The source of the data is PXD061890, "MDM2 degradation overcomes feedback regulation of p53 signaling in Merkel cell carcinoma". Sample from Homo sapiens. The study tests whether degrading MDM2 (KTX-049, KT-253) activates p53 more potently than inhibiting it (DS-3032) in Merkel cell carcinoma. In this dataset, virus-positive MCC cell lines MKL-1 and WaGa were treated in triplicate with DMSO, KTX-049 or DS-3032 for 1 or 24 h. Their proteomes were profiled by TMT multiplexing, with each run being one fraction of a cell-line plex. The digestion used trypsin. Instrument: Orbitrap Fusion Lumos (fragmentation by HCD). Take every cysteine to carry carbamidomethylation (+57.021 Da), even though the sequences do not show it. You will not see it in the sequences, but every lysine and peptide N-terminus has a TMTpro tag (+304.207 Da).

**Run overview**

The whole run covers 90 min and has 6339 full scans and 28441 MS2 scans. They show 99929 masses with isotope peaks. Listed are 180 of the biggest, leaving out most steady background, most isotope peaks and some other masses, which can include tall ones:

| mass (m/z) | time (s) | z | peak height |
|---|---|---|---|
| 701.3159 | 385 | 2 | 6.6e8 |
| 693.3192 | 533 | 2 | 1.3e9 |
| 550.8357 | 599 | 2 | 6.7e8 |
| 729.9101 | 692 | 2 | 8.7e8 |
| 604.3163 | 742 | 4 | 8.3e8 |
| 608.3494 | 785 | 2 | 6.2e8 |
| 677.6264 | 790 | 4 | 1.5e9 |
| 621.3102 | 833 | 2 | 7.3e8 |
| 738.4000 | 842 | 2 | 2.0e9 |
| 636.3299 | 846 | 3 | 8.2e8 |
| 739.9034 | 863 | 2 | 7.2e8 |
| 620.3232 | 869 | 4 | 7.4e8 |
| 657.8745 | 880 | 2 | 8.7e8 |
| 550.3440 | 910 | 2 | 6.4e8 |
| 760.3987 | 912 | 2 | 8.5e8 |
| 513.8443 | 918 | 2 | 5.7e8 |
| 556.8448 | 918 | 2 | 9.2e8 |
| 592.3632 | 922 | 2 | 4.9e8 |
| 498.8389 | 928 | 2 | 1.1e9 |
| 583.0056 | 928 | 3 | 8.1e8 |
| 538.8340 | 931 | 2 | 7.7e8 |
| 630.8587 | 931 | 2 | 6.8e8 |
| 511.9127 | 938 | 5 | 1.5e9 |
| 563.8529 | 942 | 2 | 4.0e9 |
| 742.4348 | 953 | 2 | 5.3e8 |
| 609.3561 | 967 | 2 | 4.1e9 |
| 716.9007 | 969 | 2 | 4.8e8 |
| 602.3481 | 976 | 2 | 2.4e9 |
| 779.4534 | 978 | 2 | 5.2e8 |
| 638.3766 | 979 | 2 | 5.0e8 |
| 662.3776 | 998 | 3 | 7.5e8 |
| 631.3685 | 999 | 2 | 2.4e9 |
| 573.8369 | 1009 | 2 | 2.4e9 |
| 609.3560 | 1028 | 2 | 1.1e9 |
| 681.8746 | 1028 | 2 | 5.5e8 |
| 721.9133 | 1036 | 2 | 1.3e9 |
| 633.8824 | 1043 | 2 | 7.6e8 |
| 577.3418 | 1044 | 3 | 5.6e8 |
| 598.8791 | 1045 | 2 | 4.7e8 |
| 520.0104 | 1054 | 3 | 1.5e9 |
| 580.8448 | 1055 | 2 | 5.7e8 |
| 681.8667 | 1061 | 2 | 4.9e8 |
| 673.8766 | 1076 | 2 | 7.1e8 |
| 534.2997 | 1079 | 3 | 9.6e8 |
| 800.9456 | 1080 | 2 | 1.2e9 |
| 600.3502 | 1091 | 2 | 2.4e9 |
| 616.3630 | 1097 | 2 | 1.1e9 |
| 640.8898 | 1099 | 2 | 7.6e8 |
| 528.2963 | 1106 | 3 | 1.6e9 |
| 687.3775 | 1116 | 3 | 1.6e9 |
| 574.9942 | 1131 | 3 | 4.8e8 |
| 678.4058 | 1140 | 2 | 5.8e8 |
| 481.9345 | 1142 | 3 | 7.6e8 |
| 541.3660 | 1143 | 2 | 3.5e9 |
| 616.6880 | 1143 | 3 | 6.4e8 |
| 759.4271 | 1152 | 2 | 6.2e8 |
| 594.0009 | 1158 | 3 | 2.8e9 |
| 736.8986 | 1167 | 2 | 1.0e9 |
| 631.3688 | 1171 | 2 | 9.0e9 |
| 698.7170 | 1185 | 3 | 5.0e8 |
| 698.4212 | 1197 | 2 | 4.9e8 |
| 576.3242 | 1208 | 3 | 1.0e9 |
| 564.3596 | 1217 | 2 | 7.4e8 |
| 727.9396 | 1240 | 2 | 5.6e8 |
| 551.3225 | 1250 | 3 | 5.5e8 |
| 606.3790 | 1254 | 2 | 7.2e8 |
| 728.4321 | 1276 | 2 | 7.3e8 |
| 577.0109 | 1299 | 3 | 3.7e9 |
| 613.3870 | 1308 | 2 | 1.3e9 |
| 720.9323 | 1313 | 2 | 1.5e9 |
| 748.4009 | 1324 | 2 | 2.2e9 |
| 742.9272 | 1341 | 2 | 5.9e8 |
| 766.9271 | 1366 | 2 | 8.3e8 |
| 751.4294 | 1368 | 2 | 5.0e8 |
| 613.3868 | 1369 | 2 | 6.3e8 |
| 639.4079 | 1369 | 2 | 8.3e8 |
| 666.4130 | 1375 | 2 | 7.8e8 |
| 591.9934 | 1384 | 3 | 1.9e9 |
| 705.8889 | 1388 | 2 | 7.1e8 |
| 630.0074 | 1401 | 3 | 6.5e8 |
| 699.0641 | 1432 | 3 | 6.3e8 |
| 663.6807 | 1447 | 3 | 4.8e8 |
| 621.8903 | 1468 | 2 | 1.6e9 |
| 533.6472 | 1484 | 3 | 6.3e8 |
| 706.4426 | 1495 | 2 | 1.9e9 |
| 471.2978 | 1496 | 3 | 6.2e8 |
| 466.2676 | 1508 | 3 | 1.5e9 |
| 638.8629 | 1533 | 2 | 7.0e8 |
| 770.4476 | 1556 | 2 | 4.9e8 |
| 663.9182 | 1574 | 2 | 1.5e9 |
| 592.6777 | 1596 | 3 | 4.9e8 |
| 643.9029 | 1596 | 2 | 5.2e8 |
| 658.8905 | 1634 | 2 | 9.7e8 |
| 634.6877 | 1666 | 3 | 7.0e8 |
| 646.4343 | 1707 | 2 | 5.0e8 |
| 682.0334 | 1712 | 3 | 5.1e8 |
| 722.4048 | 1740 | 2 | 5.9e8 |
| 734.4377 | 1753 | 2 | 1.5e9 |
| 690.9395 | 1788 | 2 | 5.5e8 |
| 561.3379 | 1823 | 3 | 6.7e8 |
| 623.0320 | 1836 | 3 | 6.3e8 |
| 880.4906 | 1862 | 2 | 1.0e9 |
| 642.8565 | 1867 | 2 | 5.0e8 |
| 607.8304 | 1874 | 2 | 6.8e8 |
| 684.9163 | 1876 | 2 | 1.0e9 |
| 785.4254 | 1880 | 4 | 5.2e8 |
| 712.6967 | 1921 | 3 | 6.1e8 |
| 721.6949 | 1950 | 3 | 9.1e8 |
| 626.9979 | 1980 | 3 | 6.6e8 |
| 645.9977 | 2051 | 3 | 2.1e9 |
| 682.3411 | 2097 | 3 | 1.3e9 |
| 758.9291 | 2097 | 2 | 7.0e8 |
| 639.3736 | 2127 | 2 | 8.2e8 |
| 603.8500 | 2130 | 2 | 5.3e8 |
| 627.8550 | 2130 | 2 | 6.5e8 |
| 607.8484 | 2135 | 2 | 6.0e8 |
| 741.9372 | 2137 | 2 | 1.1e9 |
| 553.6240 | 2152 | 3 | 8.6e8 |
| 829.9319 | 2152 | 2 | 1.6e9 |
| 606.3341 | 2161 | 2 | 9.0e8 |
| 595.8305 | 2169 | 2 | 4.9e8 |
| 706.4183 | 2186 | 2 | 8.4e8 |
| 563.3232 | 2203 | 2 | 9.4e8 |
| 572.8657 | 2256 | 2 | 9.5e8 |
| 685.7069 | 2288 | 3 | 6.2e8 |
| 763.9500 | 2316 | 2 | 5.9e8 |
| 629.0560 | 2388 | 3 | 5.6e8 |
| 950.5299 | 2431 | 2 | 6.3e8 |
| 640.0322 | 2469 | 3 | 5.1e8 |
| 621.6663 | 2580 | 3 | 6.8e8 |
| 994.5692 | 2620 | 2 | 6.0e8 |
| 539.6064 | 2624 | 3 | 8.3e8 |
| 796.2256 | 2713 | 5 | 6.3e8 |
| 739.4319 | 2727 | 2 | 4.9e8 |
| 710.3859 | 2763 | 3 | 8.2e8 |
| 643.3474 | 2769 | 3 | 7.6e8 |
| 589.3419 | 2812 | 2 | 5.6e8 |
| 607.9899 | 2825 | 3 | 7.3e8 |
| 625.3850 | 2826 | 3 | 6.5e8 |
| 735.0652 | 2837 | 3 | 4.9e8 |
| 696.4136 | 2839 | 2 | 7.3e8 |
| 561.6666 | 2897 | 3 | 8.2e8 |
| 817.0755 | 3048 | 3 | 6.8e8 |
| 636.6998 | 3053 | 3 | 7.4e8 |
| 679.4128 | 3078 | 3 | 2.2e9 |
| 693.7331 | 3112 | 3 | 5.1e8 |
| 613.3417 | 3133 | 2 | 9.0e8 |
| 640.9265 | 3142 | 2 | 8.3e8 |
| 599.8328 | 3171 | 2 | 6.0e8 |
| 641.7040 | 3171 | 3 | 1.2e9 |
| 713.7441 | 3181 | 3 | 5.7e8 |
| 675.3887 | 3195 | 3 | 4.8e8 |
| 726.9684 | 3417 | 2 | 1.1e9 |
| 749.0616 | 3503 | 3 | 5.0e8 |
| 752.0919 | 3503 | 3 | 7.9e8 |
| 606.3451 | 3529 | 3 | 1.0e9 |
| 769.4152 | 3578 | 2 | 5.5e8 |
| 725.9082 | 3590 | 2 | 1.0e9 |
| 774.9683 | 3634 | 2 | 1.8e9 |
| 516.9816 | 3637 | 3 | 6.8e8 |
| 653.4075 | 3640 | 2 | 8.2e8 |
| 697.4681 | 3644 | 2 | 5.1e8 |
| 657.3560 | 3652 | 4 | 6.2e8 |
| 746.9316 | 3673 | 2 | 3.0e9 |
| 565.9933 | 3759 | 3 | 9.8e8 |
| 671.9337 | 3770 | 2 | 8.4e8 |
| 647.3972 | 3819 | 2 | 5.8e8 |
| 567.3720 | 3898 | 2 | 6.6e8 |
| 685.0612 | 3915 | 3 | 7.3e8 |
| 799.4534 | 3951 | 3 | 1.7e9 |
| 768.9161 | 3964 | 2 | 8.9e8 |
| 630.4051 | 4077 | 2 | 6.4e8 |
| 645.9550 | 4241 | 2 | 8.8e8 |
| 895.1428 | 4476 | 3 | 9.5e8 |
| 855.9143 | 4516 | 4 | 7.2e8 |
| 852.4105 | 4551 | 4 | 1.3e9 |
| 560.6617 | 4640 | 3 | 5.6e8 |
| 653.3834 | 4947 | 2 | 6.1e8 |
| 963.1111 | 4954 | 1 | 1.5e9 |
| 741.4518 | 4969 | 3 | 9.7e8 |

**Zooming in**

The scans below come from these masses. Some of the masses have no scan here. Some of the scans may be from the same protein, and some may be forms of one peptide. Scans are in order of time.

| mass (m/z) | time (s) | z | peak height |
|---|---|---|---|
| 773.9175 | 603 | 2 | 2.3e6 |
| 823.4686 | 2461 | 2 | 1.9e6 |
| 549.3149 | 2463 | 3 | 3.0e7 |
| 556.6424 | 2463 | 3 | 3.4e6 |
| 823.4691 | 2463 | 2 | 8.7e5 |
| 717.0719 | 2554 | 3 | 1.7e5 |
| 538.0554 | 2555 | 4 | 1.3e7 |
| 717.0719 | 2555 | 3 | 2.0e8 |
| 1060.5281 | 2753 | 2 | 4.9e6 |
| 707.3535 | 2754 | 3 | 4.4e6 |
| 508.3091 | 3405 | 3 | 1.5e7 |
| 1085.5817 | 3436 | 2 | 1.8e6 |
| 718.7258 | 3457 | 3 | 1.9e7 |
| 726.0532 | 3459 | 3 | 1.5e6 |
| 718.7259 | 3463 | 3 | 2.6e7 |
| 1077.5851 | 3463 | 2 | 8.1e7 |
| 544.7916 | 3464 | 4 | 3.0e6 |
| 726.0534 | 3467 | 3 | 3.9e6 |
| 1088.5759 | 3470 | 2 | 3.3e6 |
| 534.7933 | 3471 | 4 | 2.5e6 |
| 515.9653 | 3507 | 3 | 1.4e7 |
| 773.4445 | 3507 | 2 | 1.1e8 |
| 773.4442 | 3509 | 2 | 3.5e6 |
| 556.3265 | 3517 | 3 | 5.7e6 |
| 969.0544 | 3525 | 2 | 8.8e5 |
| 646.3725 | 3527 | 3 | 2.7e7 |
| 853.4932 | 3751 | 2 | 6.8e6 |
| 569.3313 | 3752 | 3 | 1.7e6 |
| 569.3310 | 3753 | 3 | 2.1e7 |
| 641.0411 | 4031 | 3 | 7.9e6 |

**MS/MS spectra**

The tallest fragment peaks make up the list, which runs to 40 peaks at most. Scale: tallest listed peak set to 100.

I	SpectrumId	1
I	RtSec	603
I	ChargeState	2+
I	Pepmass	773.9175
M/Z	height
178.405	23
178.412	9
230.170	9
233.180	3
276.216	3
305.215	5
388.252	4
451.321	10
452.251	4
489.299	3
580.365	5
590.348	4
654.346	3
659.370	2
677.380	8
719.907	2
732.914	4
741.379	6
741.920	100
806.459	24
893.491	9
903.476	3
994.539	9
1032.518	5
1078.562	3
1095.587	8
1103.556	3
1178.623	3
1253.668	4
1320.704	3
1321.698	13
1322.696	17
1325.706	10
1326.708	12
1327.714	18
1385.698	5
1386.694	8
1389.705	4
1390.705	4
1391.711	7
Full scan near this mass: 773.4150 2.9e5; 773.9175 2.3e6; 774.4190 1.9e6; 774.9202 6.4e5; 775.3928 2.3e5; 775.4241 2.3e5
Matches:
1. M[+15.9949]TTSPEEK, probability 99%
From: GMP synthase [glutamine-hydrolyzing] (GMPS, P49915)
Fragment ions: parent-CH4SO++ (741.920); y4 (806.459); y1 (451.321); y6 (994.539); y5 (893.491); y7 (1095.587); b4-CH4SO (677.380); b4 (741.379); b7-CH4SO (1032.518); y2 (580.365); whole tag (305.215); b3-CH4SO (590.348); b1 (452.251); b6-CH4SO (903.476); b3 (654.346); b2-CH4SO (489.299); y7-NH3 (1078.562)

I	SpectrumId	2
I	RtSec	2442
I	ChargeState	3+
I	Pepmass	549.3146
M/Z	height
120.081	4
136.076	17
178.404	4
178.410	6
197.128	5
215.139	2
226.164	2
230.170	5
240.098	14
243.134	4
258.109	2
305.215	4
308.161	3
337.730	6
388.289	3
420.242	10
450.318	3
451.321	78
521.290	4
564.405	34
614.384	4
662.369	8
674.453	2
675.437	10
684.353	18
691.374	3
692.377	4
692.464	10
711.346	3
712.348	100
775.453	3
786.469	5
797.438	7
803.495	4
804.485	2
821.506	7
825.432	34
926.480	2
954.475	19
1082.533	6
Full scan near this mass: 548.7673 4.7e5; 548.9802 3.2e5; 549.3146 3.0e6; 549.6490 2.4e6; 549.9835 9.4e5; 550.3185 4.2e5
Matches:
1. DEYIEQLK, probability 99%
From: Cytoskeleton-associated protein 5 (CKAP5, Q14008)
Fragment ions: b3 (712.348); y1 (451.321); b4 (825.432); y2 (564.405); b5 (954.475); a3 (684.353); Imm-Y (136.076); EQ-H2O internal (240.098); b1 (420.242); y3 (692.464); y3-NH3 (675.437); y4 (821.506); a4 (797.438); b6 (1082.533); a2 (521.290); whole tag (305.215); IE internal (243.134); y4-H2O (803.495); EQ internal (258.109); a5 (926.480); IE-CO internal (215.139); y3-H2O (674.453); y4-NH3 (804.485); y1++ (226.164)

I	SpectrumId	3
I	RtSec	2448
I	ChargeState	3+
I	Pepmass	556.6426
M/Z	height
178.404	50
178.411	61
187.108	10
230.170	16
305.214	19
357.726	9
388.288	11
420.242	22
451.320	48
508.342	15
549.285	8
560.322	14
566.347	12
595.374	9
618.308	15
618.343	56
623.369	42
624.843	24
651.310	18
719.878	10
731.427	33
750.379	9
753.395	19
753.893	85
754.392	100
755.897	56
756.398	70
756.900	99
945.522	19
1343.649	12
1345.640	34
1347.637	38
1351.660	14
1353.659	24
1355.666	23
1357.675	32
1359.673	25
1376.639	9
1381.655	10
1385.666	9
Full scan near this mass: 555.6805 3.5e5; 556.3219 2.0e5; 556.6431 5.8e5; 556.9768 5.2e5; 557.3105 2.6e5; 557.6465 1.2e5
Matches: unassigned

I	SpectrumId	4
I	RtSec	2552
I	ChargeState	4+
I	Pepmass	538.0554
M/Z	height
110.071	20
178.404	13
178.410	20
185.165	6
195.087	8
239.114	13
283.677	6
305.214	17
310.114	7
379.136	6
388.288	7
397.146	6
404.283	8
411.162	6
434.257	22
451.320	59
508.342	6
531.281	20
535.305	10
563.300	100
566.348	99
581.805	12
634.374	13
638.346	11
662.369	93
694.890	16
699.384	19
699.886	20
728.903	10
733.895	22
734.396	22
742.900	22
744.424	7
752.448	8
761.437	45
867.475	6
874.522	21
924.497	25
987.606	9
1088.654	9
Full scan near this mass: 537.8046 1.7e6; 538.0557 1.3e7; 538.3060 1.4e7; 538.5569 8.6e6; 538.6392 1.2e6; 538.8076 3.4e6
Matches:
1. EEVVLLTHGDSVDK, probability 99%
From: GMP synthase [glutamine-hydrolyzing] (GMPS, P49915)
Fragment ions: b2 (563.300); y2 (566.348); b3 (662.369); y1 (451.320); b4 (761.437); y6 (924.497); b1 (434.257); b11-H2O++ isotope (734.396); b11-H2O++ (733.895); b11++ (742.900); b5 (874.522); Imm-H (110.071); b10++ isotope (699.886); y7++ (531.281); b10++ (699.384); whole tag (305.214); y10++ (694.890); TH internal (239.114); a3 (634.374); y8++ (581.805); y9++ (638.346); a2 (535.305); b7 (1088.654); b6 (987.606); y4 (752.448); HG internal (195.087); y11++ (744.424); HGD internal (310.114); y2++ (283.677); THGD internal (411.162); y5 (867.475); HGDS internal (397.146)

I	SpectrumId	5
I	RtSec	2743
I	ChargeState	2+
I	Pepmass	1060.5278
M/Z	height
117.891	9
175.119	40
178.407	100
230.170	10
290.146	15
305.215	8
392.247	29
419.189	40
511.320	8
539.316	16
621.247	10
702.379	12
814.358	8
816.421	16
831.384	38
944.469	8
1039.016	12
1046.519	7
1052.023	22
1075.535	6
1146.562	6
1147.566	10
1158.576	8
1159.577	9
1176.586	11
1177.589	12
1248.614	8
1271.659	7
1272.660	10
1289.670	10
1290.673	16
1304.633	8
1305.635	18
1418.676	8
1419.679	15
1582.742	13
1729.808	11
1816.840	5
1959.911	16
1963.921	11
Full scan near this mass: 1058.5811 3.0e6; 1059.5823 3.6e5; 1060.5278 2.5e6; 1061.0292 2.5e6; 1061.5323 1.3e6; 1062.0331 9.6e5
Matches:
1. SFYNGTTTLPISDEDR, probability 99%
From: GMP synthase [glutamine-hydrolyzing] (GMPS, P49915)
Fragment ions: y1 (175.119); y3 (419.189); y7 (831.384); b1 (392.247); parent-NH3++ (1052.023); b2 (539.316); b4 (816.421); y2 (290.146); b3 (702.379); b8 isotope (1177.589); b8 (1176.586); y5 (621.247); b9-H2O isotope (1272.660); b9 (1289.670); b8-H2O isotope (1159.577); y12 (1304.633); y8 (944.469); b8-H2O (1158.576); whole tag (305.215); a2 (511.320); y13 (1418.676); y7-NH3 (814.358); b9-H2O (1271.659); b7 (1075.535); y10 (1146.562)

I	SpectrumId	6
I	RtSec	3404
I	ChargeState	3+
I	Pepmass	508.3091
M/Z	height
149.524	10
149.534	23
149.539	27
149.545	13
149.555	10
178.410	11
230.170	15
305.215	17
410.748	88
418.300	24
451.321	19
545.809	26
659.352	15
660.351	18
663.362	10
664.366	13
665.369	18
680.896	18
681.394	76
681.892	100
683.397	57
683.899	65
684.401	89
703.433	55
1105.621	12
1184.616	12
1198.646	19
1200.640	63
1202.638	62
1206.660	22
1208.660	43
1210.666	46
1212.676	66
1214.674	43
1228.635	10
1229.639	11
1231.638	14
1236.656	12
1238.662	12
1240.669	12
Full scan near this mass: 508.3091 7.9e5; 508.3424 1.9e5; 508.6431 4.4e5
Matches: unassigned

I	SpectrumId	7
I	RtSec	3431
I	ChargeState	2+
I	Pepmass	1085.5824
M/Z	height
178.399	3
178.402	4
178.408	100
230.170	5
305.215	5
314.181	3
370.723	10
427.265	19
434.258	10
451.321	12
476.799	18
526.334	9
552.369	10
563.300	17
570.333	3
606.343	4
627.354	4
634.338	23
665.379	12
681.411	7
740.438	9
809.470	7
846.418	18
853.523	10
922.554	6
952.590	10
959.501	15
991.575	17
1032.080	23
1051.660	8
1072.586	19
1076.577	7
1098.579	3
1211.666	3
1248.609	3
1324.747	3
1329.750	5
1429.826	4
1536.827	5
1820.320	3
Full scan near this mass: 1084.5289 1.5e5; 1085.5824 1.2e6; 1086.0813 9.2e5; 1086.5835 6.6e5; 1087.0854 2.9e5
Matches: unidentified

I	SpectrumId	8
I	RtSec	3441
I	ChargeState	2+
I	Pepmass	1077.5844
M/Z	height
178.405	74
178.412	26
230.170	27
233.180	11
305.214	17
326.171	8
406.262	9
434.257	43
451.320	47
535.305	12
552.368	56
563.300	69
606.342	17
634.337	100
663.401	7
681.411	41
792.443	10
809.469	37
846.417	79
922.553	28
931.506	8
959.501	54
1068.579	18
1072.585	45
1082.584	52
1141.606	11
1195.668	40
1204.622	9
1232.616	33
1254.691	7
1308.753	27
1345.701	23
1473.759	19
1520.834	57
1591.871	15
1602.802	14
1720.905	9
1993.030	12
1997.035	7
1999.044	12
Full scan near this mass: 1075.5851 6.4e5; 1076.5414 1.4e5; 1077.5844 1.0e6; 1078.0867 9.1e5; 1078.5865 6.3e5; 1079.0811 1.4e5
Matches:
1. EEAPDILCLQETK, probability 99%
From: DNA repair nuclease/redox regulator APEX1 (APEX1, P27695)
Fragment ions: b3 (634.337); b5 (846.417); b2 (563.300); y10 (1520.834); y2 (552.368); b6 (959.501); y6 (1082.584); y1 (451.320); b7 (1072.585); b1 (434.257); y3 (681.411); y7 (1195.668); y4 (809.469); b8 (1232.616); y5 (922.553); y8 (1308.753); b9 (1345.701); b10 (1473.759); parent-H2O++ (1068.579); whole tag (305.214); a3 (606.342); y11 (1591.871); b11 (1602.802); a2 (535.305); y4-NH3 (792.443); y12 (1720.905); a1 (406.262); a8 (1204.622); PDI internal (326.171); a6 (931.506); y3-H2O (663.401)

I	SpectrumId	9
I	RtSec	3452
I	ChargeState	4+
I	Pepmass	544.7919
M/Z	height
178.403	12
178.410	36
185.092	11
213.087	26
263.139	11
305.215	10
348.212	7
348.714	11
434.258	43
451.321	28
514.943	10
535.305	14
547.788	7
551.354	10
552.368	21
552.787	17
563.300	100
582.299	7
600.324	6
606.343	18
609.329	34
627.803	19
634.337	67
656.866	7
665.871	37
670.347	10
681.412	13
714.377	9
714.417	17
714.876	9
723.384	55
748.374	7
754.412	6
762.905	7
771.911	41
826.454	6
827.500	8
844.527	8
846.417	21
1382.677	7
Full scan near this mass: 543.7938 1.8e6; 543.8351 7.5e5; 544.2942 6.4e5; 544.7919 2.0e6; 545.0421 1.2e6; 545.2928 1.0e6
Relative to scan 8, this peptide measures about 21.98 Da heavier. Shared peaks include that scan's b1, b2, b3, b5, y1 and y2.
Matches:
1. EEAPDILCLQETK and a sodium ion in place of a proton (+21.982 Da), position not fixed by the fragments, probability 90%
From: DNA repair nuclease/redox regulator APEX1 (APEX1, P27695)
Fragment ions: b2 (563.300); b3 (634.337); y9++ (723.384); b1 (434.258); y10++ (771.911); y8++ (665.871); y7++ (609.329); y1 (451.321); PD internal (213.087); y2 (552.368); b5 (846.417); a3 (606.343); y6++ (552.787); a2 (535.305); PD-CO internal (185.092); whole tag (305.215); y9-NH3++ (714.876); y9-H2O++ (714.377); y10-H2O++ (762.905); y8-H2O++ (656.866); y7-H2O++ (600.324)

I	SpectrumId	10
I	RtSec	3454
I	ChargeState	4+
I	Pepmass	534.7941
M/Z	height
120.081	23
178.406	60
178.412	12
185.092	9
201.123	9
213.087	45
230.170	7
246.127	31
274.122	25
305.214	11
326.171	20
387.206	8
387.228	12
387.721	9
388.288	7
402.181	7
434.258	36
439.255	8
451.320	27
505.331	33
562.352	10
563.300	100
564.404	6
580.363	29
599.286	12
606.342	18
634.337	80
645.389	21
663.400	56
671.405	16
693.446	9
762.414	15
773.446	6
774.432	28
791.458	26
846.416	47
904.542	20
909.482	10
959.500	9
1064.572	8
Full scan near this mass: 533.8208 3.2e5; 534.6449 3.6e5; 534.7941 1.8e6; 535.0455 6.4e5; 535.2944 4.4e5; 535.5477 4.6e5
Relative to scan 8, this peptide measures about 18.01 Da lighter. Recurring here: scan 8's b1, b2, b3, b5, b6 and y1. Moved by the same mass: that scan's y3 to 663.400, y4 to 791.458, y5 to 904.542, y6 to 1064.572.
Matches:
1. EEAPDILCLQET[-18.0106]K, probability 65%
2. EEAPDILCLQE[-18.0106]TK, probability 25%
From: DNA repair nuclease/redox regulator APEX1 (APEX1, P27695)
Fragment ions, taking the likeliest candidate: b2 (563.300); b3 (634.337); y3 (663.400); b5 (846.416); PD internal (213.087); b1 (434.258); LC-CO internal (246.127); y4-NH3 (774.432); y1 (451.320); y4 (791.458); LC internal (274.122); y3-H2O (645.389); PDI internal (326.171); y5 (904.542); a3 (606.342); y4-H2O++ (387.228); PDILC internal (599.286); whole tag (305.214); y4-NH3++ (387.721); b6 (959.500); PD-CO internal (185.092); ILC internal (387.206); y6 (1064.572); PDIL internal (439.255); CLQ internal (402.181); y4-H2O (773.446)

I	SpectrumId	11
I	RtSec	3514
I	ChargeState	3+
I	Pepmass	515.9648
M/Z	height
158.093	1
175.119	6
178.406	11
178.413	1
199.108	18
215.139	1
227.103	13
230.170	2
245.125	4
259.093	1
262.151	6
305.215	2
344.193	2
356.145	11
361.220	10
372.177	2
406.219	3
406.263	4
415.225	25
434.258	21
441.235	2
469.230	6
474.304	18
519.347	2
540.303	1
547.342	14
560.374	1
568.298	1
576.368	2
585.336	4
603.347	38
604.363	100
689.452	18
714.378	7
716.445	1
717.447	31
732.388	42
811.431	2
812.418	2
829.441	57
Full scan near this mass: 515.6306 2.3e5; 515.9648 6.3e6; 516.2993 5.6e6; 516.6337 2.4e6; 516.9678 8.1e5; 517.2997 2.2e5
Matches:
1. ELGLPEELVSR, probability 99%
From: GMP synthase [glutamine-hydrolyzing] (GMPS, P49915)
Fragment ions: b3 (604.363); y7 (829.441); y6 (732.388); y5 (603.347); b4 (717.447); y7++ (415.225); b1 (434.258); PE-CO internal (199.108); y4 (474.304); a4 (689.452); b2 (547.342); PE internal (227.103); PEE internal (356.145); y3 (361.220); y6-H2O (714.378); y1 (175.119); y2 (262.151); LPEE internal (469.230); y5-H2O (585.336); a1 (406.263); y2-NH3 (245.125); y7-H2O++ (406.219); y7-H2O (811.431); a3 (576.368); a2 (519.347); y3-NH3 (344.193); y7-NH3 (812.418); EEL internal (372.177); whole tag (305.215); y1-NH3 (158.093); PEELV internal (568.298); EE internal (259.093)

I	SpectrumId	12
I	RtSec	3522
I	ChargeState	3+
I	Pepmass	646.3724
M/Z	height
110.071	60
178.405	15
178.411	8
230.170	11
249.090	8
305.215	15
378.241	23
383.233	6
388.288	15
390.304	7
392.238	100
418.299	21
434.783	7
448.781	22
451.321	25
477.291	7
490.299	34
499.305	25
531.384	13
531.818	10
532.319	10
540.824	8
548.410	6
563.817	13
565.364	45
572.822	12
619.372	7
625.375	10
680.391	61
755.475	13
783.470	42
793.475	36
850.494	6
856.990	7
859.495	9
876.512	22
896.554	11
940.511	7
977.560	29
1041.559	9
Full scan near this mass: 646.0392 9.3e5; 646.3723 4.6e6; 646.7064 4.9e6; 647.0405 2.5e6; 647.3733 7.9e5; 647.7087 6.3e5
Matches:
1. ILDHLTM[+15.9949]IDNK, probability 99%
From: Cytoskeleton-associated protein 5 (CKAP5, Q14008)
Fragment ions: b4++ (392.238); y3 (680.391); Imm-H (110.071); y2 (565.364); b4 (783.470); y4 (793.475); b6-H2O++ (490.299); y6-CH4SO (977.560); b6++ (499.305); y1 (451.321); y5-CH4SO (876.512); b5++ (448.781); b1 (418.299); whole tag (305.215); b2 (531.384); b7-H2O++ (563.817); a4 (755.475); b7++ (572.822); b5 (896.554); y6 (1041.559); TM[+15.9949] internal (249.090); y5 (940.511); a1 (390.304); b4-H2O++ (383.233)

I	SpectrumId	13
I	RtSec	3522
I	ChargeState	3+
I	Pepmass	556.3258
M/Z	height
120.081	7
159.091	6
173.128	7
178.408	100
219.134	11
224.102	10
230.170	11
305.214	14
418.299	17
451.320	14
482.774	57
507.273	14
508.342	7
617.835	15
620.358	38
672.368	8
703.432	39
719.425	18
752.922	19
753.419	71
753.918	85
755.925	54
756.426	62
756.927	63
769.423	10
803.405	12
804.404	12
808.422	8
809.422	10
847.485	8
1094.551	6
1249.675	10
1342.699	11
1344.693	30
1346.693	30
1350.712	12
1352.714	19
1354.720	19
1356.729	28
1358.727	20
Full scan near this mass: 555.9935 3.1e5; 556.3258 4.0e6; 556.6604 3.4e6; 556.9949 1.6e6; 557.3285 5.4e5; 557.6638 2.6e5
Matches: no reliable match

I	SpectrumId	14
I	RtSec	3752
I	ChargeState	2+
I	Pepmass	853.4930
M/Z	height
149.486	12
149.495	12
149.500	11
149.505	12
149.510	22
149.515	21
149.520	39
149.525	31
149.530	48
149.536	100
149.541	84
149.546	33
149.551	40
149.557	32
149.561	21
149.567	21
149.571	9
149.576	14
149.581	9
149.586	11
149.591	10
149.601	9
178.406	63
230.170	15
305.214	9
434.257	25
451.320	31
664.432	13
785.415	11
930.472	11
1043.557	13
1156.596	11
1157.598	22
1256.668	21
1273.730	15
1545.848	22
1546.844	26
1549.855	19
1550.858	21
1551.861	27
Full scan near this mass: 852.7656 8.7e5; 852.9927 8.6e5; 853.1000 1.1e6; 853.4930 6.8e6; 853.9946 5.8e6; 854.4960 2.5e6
Matches:
1. EFGFSGLNVK, probability 90%
From: Cytoskeleton-associated protein 5 (CKAP5, Q14008)
Fragment ions: y1 (451.320); b1 (434.257); y3 (664.432); b4 (785.415); b8 (1156.596); whole tag (305.214)

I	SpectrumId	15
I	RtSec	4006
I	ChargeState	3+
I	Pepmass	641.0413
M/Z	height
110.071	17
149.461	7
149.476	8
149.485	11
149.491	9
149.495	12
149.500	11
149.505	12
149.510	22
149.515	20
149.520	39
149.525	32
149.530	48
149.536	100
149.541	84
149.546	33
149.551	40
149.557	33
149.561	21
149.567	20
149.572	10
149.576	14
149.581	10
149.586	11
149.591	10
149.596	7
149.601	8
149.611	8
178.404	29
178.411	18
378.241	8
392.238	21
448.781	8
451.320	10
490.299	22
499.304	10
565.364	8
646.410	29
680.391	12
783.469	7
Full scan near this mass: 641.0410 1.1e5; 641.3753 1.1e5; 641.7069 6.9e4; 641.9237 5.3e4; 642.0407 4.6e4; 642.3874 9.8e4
Relative to scan 12, the neutral mass is about 15.99 Da lighter. Recurring here: scan 12's b4, b4++, b5++, b6++, y1, y2 and y3.
Matches:
1. ILDHLTMIDNK, probability 99%
From: Cytoskeleton-associated protein 5 (CKAP5, Q14008)
Fragment ions: b3 (646.410); b6-H2O++ (490.299); b4++ (392.238); Imm-H (110.071); y3 (680.391); y1 (451.320); b6++ (499.304); y2 (565.364); b5++ (448.781); b4 (783.469)

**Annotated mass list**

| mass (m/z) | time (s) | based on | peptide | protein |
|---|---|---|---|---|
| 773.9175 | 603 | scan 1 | M[+15.9949]TTSPEEK | GMPS |
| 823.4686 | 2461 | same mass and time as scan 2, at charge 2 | DEYIEQLK | CKAP5 |
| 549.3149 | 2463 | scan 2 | DEYIEQLK | CKAP5 |
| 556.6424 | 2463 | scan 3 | unknown | - |
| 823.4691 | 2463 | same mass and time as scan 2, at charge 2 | DEYIEQLK | CKAP5 |
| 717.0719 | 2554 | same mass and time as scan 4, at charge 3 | EEVVLLTHGDSVDK | GMPS |
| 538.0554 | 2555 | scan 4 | EEVVLLTHGDSVDK | GMPS |
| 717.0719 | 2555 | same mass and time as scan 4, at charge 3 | EEVVLLTHGDSVDK | GMPS |
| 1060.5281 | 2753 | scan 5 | SFYNGTTTLPISDEDR | GMPS |
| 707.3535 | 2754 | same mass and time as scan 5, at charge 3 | SFYNGTTTLPISDEDR | GMPS |
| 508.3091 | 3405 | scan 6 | unknown | - |
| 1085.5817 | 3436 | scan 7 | unknown | - |
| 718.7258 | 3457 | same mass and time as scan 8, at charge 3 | EEAPDILCLQETK | APEX1 |
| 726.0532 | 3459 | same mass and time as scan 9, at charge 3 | EEAPDILCLQETK + a sodium ion in place of a proton (+21.982 Da) (site open) | APEX1 |
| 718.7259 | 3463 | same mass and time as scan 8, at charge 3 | EEAPDILCLQETK | APEX1 |
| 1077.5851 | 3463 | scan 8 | EEAPDILCLQETK | APEX1 |
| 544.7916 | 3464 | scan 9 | EEAPDILCLQETK plus a sodium ion in place of a proton (+21.982 Da), site not determined | APEX1 |
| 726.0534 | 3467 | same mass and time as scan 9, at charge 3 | EEAPDILCLQETK + a sodium ion in place of a proton (+21.982 Da) (site open) | APEX1 |
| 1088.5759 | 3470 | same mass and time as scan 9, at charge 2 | EEAPDILCLQETK and a sodium ion in place of a proton (+21.982 Da), position not fixed by the fragments | APEX1 |
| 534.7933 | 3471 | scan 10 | EEAPDILCLQET[-18.0106]K (site uncertain) | APEX1 |
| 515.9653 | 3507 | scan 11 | ELGLPEELVSR | GMPS |
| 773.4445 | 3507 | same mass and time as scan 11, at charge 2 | ELGLPEELVSR | GMPS |
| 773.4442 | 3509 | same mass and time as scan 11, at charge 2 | ELGLPEELVSR | GMPS |
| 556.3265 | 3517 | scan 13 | unknown | - |
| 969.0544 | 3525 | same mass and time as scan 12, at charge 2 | ILDHLTM[+15.9949]IDNK | CKAP5 |
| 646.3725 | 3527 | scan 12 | ILDHLTM[+15.9949]IDNK | CKAP5 |
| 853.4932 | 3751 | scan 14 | EFGFSGLNVK | CKAP5 |
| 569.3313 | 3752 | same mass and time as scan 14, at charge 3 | EFGFSGLNVK | CKAP5 |
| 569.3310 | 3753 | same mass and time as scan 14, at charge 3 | EFGFSGLNVK | CKAP5 |
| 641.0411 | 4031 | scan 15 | ILDHLTMIDNK | CKAP5 |

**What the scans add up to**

- Scans 1, 4, 5 and 11: 4 peptides of GMP synthase [glutamine-hydrolyzing] (GMPS, P49915). These scans cover residues 146-159, 302-317, 329-336 and 425-435 of its 693 residues.
- Scans 2, 12, 14 and 15: 3 peptides of Cytoskeleton-associated protein 5 (CKAP5, Q14008). These scans cover residues 745-754, 1190-1197 and 1775-1785 of its 2032 residues.